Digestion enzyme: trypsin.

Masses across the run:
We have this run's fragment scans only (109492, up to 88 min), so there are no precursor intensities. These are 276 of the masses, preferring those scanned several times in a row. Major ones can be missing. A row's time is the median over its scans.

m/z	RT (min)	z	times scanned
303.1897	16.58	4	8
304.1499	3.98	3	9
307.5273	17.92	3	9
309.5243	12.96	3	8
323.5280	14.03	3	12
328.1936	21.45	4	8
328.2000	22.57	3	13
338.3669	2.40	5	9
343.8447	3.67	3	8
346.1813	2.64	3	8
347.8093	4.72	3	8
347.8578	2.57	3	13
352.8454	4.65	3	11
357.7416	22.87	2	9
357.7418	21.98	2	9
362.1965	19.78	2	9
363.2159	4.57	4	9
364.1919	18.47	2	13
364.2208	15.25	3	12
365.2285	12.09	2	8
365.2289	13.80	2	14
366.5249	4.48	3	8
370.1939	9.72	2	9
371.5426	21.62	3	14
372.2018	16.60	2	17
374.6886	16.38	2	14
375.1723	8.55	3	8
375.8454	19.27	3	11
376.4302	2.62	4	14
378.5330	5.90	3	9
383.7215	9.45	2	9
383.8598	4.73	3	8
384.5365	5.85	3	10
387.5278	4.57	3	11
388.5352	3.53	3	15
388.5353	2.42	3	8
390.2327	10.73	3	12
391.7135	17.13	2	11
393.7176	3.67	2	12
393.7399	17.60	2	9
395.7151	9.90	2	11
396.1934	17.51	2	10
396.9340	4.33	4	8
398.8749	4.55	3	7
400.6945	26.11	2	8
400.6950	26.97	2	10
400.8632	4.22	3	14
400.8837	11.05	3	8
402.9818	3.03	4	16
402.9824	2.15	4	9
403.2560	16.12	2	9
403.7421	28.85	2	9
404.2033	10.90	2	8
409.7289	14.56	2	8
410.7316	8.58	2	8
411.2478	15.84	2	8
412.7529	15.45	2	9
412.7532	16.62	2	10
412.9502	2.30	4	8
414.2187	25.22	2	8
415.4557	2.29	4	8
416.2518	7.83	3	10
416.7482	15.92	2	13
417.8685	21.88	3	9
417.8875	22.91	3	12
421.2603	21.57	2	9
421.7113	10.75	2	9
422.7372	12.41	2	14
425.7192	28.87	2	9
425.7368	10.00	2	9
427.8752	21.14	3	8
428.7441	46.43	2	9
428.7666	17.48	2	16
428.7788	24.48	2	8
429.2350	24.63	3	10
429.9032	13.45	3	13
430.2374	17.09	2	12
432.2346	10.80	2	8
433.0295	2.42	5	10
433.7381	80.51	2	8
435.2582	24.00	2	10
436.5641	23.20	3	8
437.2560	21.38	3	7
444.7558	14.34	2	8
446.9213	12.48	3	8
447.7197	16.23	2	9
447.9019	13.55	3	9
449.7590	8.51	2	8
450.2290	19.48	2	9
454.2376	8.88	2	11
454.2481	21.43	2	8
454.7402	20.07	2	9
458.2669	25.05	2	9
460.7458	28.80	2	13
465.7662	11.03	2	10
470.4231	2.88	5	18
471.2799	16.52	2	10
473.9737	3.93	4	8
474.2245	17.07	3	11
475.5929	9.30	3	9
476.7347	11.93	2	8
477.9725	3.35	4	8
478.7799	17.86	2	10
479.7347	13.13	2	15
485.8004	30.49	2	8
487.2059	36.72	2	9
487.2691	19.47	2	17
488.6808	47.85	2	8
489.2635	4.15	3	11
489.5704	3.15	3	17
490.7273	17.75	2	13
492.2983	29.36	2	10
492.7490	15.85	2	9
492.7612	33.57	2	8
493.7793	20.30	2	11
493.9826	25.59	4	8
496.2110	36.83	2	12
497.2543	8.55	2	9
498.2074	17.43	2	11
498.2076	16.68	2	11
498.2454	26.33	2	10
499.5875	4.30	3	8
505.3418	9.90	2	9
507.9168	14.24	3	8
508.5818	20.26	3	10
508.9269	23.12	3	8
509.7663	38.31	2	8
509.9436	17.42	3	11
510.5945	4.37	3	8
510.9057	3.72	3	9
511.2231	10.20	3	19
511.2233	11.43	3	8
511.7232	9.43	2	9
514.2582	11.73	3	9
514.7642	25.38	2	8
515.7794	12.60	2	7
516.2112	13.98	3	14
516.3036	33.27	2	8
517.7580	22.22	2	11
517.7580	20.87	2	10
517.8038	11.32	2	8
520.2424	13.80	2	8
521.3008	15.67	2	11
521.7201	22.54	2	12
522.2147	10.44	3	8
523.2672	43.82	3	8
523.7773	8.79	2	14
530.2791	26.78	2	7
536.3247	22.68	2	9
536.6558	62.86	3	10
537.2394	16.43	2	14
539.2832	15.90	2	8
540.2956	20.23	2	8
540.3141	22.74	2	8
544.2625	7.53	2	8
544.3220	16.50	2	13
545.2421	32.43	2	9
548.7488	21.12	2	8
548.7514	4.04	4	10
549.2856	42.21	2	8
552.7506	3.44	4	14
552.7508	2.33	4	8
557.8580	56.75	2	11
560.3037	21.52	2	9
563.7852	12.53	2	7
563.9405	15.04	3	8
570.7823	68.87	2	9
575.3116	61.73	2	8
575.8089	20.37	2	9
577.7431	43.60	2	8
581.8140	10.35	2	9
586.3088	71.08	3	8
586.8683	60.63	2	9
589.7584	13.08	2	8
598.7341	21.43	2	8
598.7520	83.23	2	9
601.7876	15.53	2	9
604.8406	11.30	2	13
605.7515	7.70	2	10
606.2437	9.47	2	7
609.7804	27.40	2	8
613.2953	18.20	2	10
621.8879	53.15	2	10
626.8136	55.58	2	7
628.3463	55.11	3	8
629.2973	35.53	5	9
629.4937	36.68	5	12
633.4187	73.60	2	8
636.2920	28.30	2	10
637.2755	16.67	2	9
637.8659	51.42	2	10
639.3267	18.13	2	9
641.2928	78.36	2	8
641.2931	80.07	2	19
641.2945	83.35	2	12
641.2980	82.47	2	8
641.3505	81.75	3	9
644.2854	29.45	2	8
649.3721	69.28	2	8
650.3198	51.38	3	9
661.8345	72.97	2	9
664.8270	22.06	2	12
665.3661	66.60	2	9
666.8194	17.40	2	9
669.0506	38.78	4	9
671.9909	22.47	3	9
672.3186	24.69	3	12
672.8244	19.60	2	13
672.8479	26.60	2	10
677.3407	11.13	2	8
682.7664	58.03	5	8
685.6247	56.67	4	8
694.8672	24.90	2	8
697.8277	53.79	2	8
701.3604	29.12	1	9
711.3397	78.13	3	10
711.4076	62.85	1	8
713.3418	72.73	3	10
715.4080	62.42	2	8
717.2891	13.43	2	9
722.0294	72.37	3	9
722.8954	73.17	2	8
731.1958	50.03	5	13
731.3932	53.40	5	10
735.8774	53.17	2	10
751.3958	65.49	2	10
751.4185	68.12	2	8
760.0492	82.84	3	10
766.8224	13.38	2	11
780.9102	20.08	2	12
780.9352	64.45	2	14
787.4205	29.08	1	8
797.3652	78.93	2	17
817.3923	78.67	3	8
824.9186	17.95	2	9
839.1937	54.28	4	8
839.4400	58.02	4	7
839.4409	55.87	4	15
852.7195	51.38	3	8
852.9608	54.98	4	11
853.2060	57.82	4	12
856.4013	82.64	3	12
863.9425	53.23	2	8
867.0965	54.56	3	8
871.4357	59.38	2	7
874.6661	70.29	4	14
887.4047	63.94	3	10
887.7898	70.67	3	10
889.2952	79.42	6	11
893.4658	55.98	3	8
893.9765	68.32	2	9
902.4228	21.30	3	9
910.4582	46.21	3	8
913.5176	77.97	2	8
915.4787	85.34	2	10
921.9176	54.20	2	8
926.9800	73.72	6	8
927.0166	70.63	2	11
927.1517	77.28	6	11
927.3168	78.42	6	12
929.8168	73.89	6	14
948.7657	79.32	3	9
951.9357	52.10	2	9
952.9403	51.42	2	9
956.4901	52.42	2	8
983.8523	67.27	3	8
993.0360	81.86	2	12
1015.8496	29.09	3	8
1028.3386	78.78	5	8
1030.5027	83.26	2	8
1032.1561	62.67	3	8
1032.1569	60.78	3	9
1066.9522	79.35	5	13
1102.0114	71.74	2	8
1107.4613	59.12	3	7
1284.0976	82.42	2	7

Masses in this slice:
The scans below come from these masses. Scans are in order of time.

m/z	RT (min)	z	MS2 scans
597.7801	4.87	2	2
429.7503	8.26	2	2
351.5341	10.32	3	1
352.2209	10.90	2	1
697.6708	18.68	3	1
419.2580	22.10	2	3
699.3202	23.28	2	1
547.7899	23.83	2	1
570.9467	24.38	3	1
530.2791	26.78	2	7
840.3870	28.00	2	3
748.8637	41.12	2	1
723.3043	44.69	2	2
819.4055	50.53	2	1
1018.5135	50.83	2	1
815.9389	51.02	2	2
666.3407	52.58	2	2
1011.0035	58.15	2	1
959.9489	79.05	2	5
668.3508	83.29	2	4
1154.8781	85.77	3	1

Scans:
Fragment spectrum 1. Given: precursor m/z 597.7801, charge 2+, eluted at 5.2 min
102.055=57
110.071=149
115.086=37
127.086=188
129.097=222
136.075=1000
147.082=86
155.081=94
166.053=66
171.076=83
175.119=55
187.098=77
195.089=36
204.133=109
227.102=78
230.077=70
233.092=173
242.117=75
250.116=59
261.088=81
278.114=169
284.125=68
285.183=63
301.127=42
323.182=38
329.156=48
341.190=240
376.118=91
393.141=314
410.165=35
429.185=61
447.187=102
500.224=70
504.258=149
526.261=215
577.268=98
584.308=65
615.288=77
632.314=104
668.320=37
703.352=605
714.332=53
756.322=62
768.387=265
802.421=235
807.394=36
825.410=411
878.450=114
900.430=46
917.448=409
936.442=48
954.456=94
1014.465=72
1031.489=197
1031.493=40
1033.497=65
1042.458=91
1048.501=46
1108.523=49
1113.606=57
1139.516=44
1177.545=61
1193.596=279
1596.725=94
Peaks accounted for: 204.133 y_2+, 341.190 y_3+, 504.258 y_4+, 632.314 y_5+, 703.352 y_6+, 802.421 y_7+, 917.448 y_8+, 1031.489 y_9+, 278.114 b_2+, 393.141 b_3+, 323.182 y_3-H2O+, 615.288 y_5-NH3+, 1014.465 y_9-NH3+, 261.088 b_2-NH3+, 250.116 a_2+, 195.089 int. HG, 230.077 int. ND, 429.185 int. QYH, 500.224 int. AQYH, 110.071 H immonium, 136.075 Y immonium
Sequence: YNDVAQYHGK (99%)

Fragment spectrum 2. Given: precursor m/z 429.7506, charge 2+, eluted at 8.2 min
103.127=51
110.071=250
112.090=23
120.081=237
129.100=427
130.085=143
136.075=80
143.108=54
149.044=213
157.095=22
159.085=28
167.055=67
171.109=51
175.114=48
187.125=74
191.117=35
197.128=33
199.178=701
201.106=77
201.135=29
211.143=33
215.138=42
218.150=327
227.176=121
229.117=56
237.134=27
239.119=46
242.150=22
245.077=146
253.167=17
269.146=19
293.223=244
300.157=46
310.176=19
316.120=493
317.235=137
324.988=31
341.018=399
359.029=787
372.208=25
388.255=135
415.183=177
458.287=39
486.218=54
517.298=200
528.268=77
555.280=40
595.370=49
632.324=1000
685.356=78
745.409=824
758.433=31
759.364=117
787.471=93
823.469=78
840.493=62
Peaks accounted for: 218.150 y_2+, 388.255 y_4+, 517.298 y_5+, 632.324 y_6+, 745.409 y_7+, 227.176 b_2+, 129.100 y_1-H2O+, 130.085 y_1-NH3+, 199.178 a_2+, 242.150 int. AVA, 300.157 int. EAV, 415.183 int. DEAV
Sequence: ILDEAVAK (90%)

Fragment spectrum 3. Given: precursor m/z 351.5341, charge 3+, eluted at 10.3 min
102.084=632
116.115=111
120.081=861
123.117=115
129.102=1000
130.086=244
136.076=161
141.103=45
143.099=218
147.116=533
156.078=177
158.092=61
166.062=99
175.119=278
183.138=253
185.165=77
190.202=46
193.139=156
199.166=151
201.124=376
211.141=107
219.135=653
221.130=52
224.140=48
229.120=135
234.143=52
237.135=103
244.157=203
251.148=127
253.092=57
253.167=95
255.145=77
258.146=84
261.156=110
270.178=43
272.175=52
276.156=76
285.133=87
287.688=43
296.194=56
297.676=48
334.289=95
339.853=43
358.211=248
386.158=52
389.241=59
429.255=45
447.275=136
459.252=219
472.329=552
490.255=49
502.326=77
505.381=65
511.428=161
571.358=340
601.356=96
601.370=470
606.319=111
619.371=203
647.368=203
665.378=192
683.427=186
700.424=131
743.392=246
Peaks accounted for: 261.156 y_2+, 358.211 y_3+, 459.252 y_4+, 606.319 y_5+, 743.392 y_6+, 211.141 b_2+, 447.275 b_4+, 224.140 b_4++, 297.676 b_5++, 129.102 y_1-H2O+, 130.086 y_1-NH3+, 221.130 y_4-H2O++, 429.255 b_4-H2O+, 120.081 F immonium
Sequence: PLVHFTPNK (99%)

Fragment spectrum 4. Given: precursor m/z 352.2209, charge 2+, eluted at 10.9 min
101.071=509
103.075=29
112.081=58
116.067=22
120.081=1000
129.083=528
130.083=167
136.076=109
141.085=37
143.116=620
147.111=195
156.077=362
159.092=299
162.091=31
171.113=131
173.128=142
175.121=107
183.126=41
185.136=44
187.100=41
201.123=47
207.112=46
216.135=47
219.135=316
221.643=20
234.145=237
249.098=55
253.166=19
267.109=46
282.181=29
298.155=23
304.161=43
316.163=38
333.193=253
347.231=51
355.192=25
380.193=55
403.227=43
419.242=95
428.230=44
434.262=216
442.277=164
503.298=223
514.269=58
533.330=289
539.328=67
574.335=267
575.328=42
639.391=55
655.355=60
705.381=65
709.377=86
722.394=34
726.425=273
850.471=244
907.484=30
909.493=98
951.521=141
Peaks accounted for: 147.111 y_1+, 234.145 y_2+, 347.231 y_3+, 434.262 y_4+, 533.330 y_5+, 171.113 b_2+, 216.135 y_2-H2O+, 143.116 a_2+
Sequence: GLVSISK (85%); LGVSLSK (10%)
The fragments do not clearly separate these candidates.

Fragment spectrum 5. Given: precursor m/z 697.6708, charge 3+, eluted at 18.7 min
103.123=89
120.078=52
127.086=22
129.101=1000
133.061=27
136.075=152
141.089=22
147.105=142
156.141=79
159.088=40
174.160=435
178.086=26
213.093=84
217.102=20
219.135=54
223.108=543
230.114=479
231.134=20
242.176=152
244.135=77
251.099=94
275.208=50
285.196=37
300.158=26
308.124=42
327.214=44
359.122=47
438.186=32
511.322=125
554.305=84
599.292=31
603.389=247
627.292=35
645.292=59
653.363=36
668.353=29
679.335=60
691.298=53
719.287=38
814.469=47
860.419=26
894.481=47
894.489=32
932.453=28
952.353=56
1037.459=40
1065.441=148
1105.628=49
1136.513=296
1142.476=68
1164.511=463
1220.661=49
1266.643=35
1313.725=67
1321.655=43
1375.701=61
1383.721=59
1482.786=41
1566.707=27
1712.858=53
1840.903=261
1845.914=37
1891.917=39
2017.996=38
Peaks accounted for: 275.208 y_2+, 814.469 y_7+, 1105.628 y_9+, 1220.661 y_10+, 1383.721 y_11+, 1482.786 y_12+, 1712.858 y_14+, 1840.903 y_16+, 251.099 b_2+, 308.124 b_3+, 129.101 y_1-H2O+, 223.108 a_2+, 359.122 int. GADD, 136.075 Y immonium
Sequence: SYGADDVYDYKDPDVIKK (99%)

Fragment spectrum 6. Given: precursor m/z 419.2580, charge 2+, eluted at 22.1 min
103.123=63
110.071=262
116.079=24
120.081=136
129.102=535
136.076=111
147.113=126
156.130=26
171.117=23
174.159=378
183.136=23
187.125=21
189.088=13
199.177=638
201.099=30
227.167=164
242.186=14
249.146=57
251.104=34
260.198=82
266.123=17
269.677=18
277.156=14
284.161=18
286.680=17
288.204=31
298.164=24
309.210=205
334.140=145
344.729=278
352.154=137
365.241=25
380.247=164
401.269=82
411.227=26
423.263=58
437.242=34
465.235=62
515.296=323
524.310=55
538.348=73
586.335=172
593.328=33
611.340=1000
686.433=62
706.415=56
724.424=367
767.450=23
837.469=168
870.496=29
Peaks accounted for: 147.113 y_1+, 260.198 y_2+, 423.263 y_3+, 524.310 y_4+, 611.340 y_5+, 724.424 y_6+, 129.102 y_1-H2O+, 242.186 y_2-H2O+, 593.328 y_5-H2O+, 706.415 y_6-H2O+, 199.177 a_2+, 334.140 int. STY-H2O, 352.154 int. STY, 465.235 int. LSTY, 136.076 Y immonium
Sequence: LLSTYIK (99%)

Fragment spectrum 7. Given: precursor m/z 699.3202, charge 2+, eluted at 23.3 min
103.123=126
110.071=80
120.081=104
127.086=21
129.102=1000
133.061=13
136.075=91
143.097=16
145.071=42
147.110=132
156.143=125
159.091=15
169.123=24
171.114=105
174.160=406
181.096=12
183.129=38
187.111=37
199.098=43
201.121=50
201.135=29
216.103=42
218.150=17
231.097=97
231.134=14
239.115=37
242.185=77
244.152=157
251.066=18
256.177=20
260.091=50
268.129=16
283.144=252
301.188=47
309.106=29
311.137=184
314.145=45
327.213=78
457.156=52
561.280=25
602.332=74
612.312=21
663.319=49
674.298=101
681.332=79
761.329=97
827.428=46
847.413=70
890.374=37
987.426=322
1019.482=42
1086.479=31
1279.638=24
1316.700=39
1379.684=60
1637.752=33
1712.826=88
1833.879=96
Peaks accounted for: 147.110 y_1+, 218.150 y_2+, 674.298 y_6+, 761.329 y_7+, 890.374 y_8+, 987.426 y_9+, 1086.479 y_10+, 311.137 b_2+, 129.102 y_1-H2O+, 201.121 y_2-NH3+, 283.144 a_2+, 457.156 int. PEDD, 120.081 F immonium, 136.075 Y immonium
Sequence: FYVPESPEDDAK as its M+1 isotope (99%)

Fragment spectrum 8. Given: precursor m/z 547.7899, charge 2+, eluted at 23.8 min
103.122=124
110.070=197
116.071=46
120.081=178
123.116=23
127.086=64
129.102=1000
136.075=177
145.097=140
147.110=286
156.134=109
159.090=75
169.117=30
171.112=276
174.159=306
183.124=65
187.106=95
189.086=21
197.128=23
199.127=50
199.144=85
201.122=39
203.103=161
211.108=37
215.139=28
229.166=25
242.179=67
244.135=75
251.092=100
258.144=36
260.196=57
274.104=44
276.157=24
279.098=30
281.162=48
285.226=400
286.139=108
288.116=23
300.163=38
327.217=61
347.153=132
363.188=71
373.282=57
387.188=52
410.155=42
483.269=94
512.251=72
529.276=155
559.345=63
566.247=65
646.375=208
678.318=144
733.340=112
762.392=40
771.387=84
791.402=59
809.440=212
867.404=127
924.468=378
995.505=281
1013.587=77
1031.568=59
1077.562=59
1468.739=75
Peaks accounted for: 260.196 y_2+, 373.282 y_3+, 559.345 y_5+, 646.375 y_6+, 809.440 y_7+, 924.468 y_8+, 995.505 y_9+, 171.112 b_2+, 286.139 b_3+, 129.102 y_1-H2O+, 258.144 a_3+, 274.104 int. SGE, 387.188 int. SGEL, 136.075 Y immonium
Sequence: VADYSGELLK (99%)

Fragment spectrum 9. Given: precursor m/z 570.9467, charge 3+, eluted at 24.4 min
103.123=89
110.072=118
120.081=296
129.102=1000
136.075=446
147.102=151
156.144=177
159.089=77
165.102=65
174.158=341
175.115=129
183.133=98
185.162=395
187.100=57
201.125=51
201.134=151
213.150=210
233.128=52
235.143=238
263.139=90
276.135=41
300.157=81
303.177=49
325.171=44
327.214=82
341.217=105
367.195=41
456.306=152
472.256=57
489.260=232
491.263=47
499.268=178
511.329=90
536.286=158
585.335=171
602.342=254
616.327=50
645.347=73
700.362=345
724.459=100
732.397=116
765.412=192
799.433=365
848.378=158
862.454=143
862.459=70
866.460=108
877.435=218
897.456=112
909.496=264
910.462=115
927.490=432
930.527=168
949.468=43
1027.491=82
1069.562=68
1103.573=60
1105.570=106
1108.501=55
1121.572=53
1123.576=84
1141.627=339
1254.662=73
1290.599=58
Peaks accounted for: 303.177 y_2+, 489.260 y_3+, 602.342 y_4+, 765.412 y_5+, 862.459 y_6+, 1290.599 y_10+, 848.378 b_8+, 1108.501 b_10+, 499.268 b_5-H2O+, 136.075 Y immonium, 159.089 W immonium
Sequence: YGAKPEDSPYLWQR as its M+1 isotope (90%)

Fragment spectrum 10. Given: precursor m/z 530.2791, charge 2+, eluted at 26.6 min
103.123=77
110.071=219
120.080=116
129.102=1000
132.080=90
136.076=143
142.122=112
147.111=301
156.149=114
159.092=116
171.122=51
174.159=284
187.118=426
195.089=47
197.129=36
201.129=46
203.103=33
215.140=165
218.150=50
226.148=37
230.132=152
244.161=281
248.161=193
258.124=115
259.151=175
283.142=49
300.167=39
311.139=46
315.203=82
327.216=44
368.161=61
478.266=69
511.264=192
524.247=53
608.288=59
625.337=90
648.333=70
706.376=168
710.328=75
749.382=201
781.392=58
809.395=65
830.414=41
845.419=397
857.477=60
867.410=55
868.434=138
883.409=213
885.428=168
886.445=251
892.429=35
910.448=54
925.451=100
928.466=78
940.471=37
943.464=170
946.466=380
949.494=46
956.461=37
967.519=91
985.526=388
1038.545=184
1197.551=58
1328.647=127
Peaks accounted for: 147.111 y_1+, 244.161 y_2+, 315.203 y_3+, 478.266 y_4+, 625.337 y_5+, 845.419 y_7+, 946.466 y_8+, 215.140 b_2+, 129.102 y_1-H2O+, 928.466 y_8-H2O+, 197.129 b_2-H2O+, 368.161 int. GYF, 120.080 F immonium, 136.076 Y immonium
Sequence: ITGYFYAPK (99%)

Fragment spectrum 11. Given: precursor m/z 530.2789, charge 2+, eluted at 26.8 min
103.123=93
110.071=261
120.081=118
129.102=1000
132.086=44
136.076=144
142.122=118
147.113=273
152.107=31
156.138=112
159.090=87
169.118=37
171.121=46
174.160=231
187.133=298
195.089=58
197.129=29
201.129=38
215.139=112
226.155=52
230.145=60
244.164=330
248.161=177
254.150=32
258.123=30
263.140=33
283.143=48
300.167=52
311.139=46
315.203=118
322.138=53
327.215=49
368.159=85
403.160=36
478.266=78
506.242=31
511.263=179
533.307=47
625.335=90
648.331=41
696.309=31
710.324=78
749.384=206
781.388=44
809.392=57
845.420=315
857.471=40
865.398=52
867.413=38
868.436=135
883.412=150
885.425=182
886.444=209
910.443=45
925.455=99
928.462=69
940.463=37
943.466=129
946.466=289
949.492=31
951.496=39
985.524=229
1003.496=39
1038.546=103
The same precursor as scan 10 and at about the same time. The peaks in common include scan 10's b_2+, y_1+, y_2+, y_3+, y_4+, y_5+, y_7+ and y_8+.
Peaks accounted for: 147.113 y_1+, 244.164 y_2+, 315.203 y_3+, 478.266 y_4+, 625.335 y_5+, 845.420 y_7+, 946.466 y_8+, 215.139 b_2+, 129.102 y_1-H2O+, 226.155 y_2-H2O+, 928.462 y_8-H2O+, 197.129 b_2-H2O+, 254.150 b_3-H2O+, 322.138 int. TGY, 368.159 int. GYF, 120.081 F immonium, 136.076 Y immonium
Sequence: ITGYFYAPK (99%)

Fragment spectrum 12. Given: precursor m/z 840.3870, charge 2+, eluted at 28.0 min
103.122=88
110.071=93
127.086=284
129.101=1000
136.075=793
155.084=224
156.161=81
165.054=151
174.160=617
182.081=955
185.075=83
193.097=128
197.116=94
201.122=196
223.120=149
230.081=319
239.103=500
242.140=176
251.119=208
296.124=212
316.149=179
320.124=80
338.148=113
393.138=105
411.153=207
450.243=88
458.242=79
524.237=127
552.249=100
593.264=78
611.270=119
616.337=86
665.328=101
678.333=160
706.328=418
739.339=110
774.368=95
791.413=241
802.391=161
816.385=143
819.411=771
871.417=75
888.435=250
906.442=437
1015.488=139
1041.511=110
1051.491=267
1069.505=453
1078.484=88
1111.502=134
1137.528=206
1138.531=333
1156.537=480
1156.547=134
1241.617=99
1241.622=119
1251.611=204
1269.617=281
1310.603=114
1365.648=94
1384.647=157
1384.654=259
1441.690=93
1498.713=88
Peaks accounted for: 182.081 y_1+, 239.103 y_2+, 296.124 y_3+, 411.153 y_4+, 524.237 y_5+, 611.270 y_6+, 1111.502 y_10+, 1310.603 y_12+, 155.084 b_2+, 706.328 b_7+, 819.411 b_8+, 906.442 b_9+, 1069.505 b_10+, 1156.537 b_11+, 1269.617 b_12+, 1384.647 b_13+, 393.138 y_4-H2O+, 593.264 y_6-H2O+, 552.249 b_6-NH3+, 802.391 b_8-NH3+, 888.435 b_9-H2O+, 1051.491 b_10-H2O+, 1138.531 b_11-H2O+, 1251.611 b_12-H2O+, 127.086 a_2+, 678.333 a_7+, 791.413 a_8+, 1041.511 a_10+, 1241.622 a_12+, 201.122 int. IS, 316.149 int. SLD, 450.243 int. AQHI, 110.071 H immonium, 136.075 Y immonium
Sequence: GPSQAQHISYSLDGGY (99%)

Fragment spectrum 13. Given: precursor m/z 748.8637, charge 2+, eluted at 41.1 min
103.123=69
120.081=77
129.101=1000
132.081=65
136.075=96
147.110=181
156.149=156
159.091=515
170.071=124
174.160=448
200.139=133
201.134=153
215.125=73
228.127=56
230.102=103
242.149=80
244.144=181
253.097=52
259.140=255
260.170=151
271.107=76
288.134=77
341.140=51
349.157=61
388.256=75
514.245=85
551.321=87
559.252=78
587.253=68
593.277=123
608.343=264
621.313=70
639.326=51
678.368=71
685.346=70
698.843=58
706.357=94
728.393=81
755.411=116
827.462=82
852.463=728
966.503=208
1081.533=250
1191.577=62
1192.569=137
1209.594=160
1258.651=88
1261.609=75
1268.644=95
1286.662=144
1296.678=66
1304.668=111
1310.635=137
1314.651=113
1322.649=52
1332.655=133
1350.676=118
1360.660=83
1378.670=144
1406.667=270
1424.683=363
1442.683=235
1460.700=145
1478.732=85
Peaks accounted for: 388.256 y_3+, 551.321 y_4+, 608.343 y_5+, 755.411 y_6+, 852.463 y_7+, 966.503 y_8+, 1081.533 y_9+, 1209.594 y_10+, 1310.635 y_11+, 288.134 b_2+, 129.101 y_1-H2O+, 1191.577 y_10-H2O+, 1192.569 y_10-NH3+, 593.277 int. PFGYQ, 706.357 int. PFGYQI, 120.081 F immonium, 136.075 Y immonium, 159.091 W immonium
Sequence: WTQDNPFGYQIK (99%)

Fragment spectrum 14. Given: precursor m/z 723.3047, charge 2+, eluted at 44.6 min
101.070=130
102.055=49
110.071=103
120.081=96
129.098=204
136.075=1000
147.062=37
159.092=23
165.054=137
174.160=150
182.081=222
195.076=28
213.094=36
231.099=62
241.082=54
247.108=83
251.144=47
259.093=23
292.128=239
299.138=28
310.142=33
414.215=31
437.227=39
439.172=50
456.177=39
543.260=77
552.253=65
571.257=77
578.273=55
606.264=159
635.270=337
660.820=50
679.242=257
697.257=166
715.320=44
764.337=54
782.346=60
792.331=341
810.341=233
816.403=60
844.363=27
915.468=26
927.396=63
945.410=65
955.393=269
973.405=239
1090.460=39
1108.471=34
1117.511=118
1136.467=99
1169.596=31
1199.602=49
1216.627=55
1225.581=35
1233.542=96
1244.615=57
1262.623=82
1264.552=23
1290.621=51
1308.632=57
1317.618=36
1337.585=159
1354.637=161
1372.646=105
Peaks accounted for: 182.081 y_1+, 310.142 y_2+, 259.093 b_2+, 697.257 b_5+, 810.341 b_6+, 973.405 b_7+, 1136.467 b_8+, 292.128 y_2-H2O+, 456.177 y_3-NH3+, 241.082 b_2-H2O+, 679.242 b_5-H2O+, 792.331 b_6-H2O+, 955.393 b_7-H2O+, 102.055 a_1+, 231.099 a_2+, 782.346 a_6+, 945.410 a_7+, 1108.471 a_8+, 414.215 int. HLY, 437.227 int. WHL, 439.172 int. DWH, 552.253 int. DWHL, 101.070 Q immonium, 110.071 H immonium, 136.075 Y immonium, 159.092 W immonium
Sequence: EEDWHLYYQY (50%); EEDWHIYYQY (50%)
Leucine and isoleucine cannot be told apart here.

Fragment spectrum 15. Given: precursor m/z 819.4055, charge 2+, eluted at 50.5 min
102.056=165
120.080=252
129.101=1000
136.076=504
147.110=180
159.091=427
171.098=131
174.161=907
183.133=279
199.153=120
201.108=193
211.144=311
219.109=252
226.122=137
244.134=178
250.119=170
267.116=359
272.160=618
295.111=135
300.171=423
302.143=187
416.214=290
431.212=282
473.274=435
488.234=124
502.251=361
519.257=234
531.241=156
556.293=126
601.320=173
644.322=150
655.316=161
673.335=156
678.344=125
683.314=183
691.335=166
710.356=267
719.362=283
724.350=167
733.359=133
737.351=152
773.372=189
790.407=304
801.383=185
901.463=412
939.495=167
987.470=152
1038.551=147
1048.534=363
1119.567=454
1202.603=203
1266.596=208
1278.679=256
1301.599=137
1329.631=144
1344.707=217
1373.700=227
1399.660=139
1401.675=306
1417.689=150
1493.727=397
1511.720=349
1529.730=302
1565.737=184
Peaks accounted for: 147.110 y_1+, 416.214 y_4+, 531.241 y_5+, 644.322 y_6+, 901.463 y_9+, 1048.534 y_10+, 1119.567 y_11+, 1266.596 y_12+, 129.101 y_1-H2O+, 1202.603 y_12-CH4SO+, 102.056 a_1+, 120.080 F immonium
Sequence: EAAVM[+15.9949]AFGSILDGPDK as its M+1 isotope (90%)

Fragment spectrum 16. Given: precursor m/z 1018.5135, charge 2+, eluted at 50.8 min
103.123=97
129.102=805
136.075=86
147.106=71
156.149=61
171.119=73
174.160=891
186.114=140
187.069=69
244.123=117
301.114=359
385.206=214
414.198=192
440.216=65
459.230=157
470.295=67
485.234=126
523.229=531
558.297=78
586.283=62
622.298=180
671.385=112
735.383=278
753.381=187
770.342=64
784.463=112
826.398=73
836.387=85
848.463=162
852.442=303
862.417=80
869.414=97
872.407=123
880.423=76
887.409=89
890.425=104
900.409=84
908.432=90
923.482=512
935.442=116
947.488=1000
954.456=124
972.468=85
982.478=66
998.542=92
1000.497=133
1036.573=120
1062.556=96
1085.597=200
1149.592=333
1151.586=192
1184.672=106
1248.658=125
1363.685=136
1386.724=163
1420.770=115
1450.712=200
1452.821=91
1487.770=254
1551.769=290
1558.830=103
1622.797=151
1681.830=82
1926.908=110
Peaks accounted for: 523.229 y_5+, 622.298 y_6+, 735.383 y_7+, 848.463 y_8+, 1062.556 y_10+, 1149.592 y_11+, 1248.658 y_12+, 1363.685 y_13+, 1450.712 y_14+, 1551.769 y_15+, 1622.797 y_16+, 187.069 b_2+, 301.114 b_3+, 414.198 b_4+, 485.234 b_5+, 586.283 b_6+, 887.409 b_9+, 459.230 y_5-CH4SO+, 558.297 y_6-CH4SO+, 671.385 y_7-CH4SO+, 784.463 y_8-CH4SO+, 1085.597 y_11-CH4SO+, 1386.724 y_14-CH4SO+, 1487.770 y_15-CH4SO+
Sequence: DANLATSDVSDVILVGGM[+15.9949]SR (90%)

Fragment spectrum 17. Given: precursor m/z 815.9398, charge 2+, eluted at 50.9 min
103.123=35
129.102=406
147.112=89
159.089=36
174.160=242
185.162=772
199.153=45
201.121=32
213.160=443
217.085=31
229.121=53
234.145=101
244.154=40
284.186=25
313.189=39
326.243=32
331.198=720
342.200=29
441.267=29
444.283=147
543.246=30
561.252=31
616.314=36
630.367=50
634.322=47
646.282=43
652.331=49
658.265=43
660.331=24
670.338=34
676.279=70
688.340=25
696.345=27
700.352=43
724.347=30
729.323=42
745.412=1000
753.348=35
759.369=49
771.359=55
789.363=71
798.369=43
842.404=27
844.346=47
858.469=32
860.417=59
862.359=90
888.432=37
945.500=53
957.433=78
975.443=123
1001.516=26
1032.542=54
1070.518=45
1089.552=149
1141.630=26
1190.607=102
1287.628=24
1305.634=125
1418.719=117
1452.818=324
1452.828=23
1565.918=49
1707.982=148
Peaks accounted for: 147.112 y_1+, 234.145 y_2+, 331.198 y_3+, 444.283 y_4+, 630.367 y_5+, 858.469 y_7+, 945.500 y_8+, 1032.542 y_9+, 1089.552 y_10+, 1190.607 y_11+, 1305.634 y_12+, 1418.719 y_13+, 213.160 b_2+, 326.243 b_3+, 441.267 b_4+, 888.432 b_9+, 1001.516 b_10+, 129.102 y_1-H2O+, 313.189 y_3-H2O+, 1287.628 y_12-H2O+, 185.162 a_2+, 229.121 int. LD, 342.200 int. ILD
Sequence: VILDTGSSDLWIPSK (99%)

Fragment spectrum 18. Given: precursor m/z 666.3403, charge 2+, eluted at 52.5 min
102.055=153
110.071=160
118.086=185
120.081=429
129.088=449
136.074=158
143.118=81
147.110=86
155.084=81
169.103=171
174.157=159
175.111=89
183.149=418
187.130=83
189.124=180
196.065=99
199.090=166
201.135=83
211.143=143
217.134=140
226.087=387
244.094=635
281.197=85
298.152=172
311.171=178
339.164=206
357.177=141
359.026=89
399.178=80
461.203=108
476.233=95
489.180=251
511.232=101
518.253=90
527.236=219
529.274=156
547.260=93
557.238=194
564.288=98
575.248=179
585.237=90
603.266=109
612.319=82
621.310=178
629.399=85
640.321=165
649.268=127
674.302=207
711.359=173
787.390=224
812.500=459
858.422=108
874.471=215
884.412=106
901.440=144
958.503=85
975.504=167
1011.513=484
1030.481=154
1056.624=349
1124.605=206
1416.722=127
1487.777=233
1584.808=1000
Peaks accounted for: 118.086 y_1+, 189.124 y_2+, 975.504 y_8+, 244.094 b_2+, 357.177 b_3+, 1030.481 b_8+, 339.164 b_3-H2O+, 884.412 b_7-H2O+, 102.055 a_1+, 399.178 int. FNH, 527.236 int. FNHQ, 110.071 H immonium, 120.081 F immonium
Sequence: ENLFFNHQLAV (99%)

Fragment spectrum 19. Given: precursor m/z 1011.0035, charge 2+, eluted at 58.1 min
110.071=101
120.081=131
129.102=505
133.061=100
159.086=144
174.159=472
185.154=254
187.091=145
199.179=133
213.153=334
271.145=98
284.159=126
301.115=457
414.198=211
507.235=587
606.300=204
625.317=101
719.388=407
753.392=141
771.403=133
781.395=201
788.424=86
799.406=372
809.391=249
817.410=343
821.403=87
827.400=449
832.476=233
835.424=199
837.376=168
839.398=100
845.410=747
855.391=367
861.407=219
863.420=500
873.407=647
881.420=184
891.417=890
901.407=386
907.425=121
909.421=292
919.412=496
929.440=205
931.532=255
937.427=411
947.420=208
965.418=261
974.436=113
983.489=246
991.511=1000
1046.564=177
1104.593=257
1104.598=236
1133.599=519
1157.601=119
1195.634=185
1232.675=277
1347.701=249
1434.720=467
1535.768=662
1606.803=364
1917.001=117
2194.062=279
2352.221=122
Peaks accounted for: 507.235 y_5+, 606.300 y_6+, 719.388 y_7+, 832.476 y_8+, 931.532 y_9+, 1046.564 y_10+, 1133.599 y_11+, 1232.675 y_12+, 1347.701 y_13+, 1434.720 y_14+, 1535.768 y_15+, 1606.803 y_16+, 301.115 b_3+, 414.198 b_4+, 974.436 b_10+
Sequence: DANLATSDVSDVILVGGMSR as its M+1 isotope (99%)

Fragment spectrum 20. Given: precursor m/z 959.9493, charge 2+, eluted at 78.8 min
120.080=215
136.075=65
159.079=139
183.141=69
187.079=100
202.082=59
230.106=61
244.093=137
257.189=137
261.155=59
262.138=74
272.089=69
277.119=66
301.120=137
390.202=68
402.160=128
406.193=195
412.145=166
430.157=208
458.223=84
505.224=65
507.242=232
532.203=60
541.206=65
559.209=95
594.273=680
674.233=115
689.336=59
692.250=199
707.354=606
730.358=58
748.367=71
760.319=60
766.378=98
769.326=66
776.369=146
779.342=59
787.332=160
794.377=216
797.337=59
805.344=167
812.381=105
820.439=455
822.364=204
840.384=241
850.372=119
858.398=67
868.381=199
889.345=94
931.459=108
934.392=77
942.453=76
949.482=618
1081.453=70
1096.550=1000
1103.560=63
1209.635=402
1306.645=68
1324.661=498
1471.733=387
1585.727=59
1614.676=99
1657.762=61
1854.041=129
Peaks accounted for: 262.138 y_2+, 406.193 y_4+, 507.242 y_5+, 594.273 y_6+, 707.354 y_7+, 820.439 y_8+, 949.482 y_9+, 1096.550 y_10+, 1209.635 y_11+, 1324.661 y_12+, 1471.733 y_13+, 1306.645 y_12-H2O+, 277.119 int. EF, 390.202 int. LFE, 120.080 F immonium
Sequence: TGCGEFDLFEILSTGSDK (90%)

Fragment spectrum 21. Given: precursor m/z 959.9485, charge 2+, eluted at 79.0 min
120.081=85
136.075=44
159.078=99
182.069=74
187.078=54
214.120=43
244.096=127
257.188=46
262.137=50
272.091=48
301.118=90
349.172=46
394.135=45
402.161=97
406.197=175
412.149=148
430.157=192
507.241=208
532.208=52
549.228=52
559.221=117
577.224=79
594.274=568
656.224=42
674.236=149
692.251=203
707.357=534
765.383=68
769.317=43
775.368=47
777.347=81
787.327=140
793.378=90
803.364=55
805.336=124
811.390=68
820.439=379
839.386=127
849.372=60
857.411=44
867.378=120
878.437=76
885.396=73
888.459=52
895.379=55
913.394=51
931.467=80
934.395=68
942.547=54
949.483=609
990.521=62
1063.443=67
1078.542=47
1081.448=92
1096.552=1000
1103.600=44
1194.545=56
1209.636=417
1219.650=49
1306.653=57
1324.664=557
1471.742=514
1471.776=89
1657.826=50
Same precursor as scan 20 and at about the same time. Recurring here: scan 20's y_6+, y_7+, y_8+, y_9+, y_10+, y_11+, y_12+ and y_13+.
Peaks accounted for: 262.137 y_2+, 349.172 y_3+, 406.197 y_4+, 507.241 y_5+, 594.274 y_6+, 707.357 y_7+, 820.439 y_8+, 949.483 y_9+, 1096.552 y_10+, 1209.636 y_11+, 1324.664 y_12+, 1471.742 y_13+, 159.078 b_2+, 931.467 y_9-H2O+, 1078.542 y_10-H2O+, 1306.653 y_12-H2O+, 120.081 F immonium
Sequence: TGCGEFDLFEILSTGSDK (90%)

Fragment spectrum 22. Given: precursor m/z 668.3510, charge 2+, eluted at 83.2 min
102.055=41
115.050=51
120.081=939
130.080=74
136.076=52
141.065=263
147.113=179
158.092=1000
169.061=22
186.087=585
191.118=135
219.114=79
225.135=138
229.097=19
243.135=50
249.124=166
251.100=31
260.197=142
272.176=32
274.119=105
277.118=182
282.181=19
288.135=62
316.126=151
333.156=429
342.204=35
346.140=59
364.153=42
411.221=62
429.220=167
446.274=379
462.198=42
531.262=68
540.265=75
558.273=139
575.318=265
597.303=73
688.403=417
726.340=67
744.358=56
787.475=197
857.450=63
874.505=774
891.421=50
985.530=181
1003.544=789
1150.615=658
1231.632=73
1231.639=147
Peaks accounted for: 147.113 y_1+, 260.197 y_2+, 446.274 y_3+, 575.318 y_4+, 688.403 y_5+, 787.475 y_6+, 874.505 y_7+, 1003.544 y_8+, 1150.615 y_9+, 186.087 b_2+, 333.156 b_3+, 462.198 b_4+, 985.530 y_8-H2O+, 169.061 b_2-NH3+, 316.126 b_3-NH3+, 744.358 b_7-NH3+, 158.092 a_2+, 191.118 int. AF-CO, 219.114 int. AF, 243.135 int. LE, 249.124 int. FE-CO, 277.118 int. FE, 342.204 int. VLE, 346.140 int. FES-H2O, 364.153 int. FES, 102.055 E immonium, 120.081 F immonium
Sequence: NAFESVLEWLK (99%)

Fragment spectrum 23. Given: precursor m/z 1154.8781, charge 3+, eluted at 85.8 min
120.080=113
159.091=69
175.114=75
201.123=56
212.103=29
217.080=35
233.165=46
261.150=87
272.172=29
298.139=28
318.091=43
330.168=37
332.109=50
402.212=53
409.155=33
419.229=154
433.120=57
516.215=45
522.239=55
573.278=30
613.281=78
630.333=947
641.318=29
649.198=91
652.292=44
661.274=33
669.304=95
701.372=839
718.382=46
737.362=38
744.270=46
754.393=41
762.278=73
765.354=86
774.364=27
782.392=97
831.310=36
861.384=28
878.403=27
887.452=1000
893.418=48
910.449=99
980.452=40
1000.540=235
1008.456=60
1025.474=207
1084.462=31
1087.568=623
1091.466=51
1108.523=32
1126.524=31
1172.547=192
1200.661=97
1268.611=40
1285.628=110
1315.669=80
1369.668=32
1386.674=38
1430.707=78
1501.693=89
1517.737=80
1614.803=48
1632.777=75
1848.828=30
Peaks accounted for: 630.333 y_5+, 701.372 y_6+, 887.452 y_7+, 1000.540 y_8+, 1087.568 y_9+, 1200.661 y_10+, 1315.669 y_11+, 1430.707 y_12+, 1517.737 y_13+, 1632.777 y_14+, 1848.828 y_16+, 669.304 b_5+, 782.392 b_6+, 910.449 b_7+, 1025.474 b_8+, 1172.547 b_9+, 1285.628 b_10+, 1386.674 b_11+, 1501.693 b_12+, 1614.803 b_13+, 402.212 y_3-NH3+, 765.354 b_6-NH3+, 893.418 b_7-NH3+, 1008.456 b_8-NH3+, 1268.611 b_10-NH3+, 1369.668 b_11-NH3+, 233.165 a_2+, 754.393 a_6+, 201.123 int. LS, 212.103 int. PN, 217.080 int. TD, 318.091 int. DSD, 330.168 int. LTD, 332.109 int. SED, 409.155 int. FNM[+15.9949], 433.120 int. DSDD, 522.239 int. LFNM[+15.9949], 120.080 F immonium, 159.091 W immonium
Sequence: FLFNM[+15.9949]IQDFLTDLSEDSDDISIWAPNPFR (99%)

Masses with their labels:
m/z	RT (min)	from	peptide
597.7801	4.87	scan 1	YNDVAQYHGK
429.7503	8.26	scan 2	ILDEAVAK
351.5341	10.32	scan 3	PLVHFTPNK
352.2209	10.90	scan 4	GLVSISK
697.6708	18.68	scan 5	SYGADDVYDYKDPDVIKK
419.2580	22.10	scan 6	LLSTYIK
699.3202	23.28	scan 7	FYVPESPEDDAK as its M+1 isotope
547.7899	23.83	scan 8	VADYSGELLK
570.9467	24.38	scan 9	YGAKPEDSPYLWQR as its M+1 isotope
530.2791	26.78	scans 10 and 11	ITGYFYAPK
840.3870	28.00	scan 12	GPSQAQHISYSLDGGY
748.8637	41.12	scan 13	WTQDNPFGYQIK
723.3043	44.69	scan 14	EEDWHLYYQY (I or L uncertain)
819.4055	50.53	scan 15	EAAVM[+15.9949]AFGSILDGPDK as its M+1 isotope
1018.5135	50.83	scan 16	DANLATSDVSDVILVGGM[+15.9949]SR
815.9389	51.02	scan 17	VILDTGSSDLWIPSK
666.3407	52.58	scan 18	ENLFFNHQLAV
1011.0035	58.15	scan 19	DANLATSDVSDVILVGGMSR as its M+1 isotope
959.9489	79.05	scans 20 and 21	TGCGEFDLFEILSTGSDK
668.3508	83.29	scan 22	NAFESVLEWLK
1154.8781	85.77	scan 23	FLFNM[+15.9949]IQDFLTDLSEDSDDISIWAPNPFR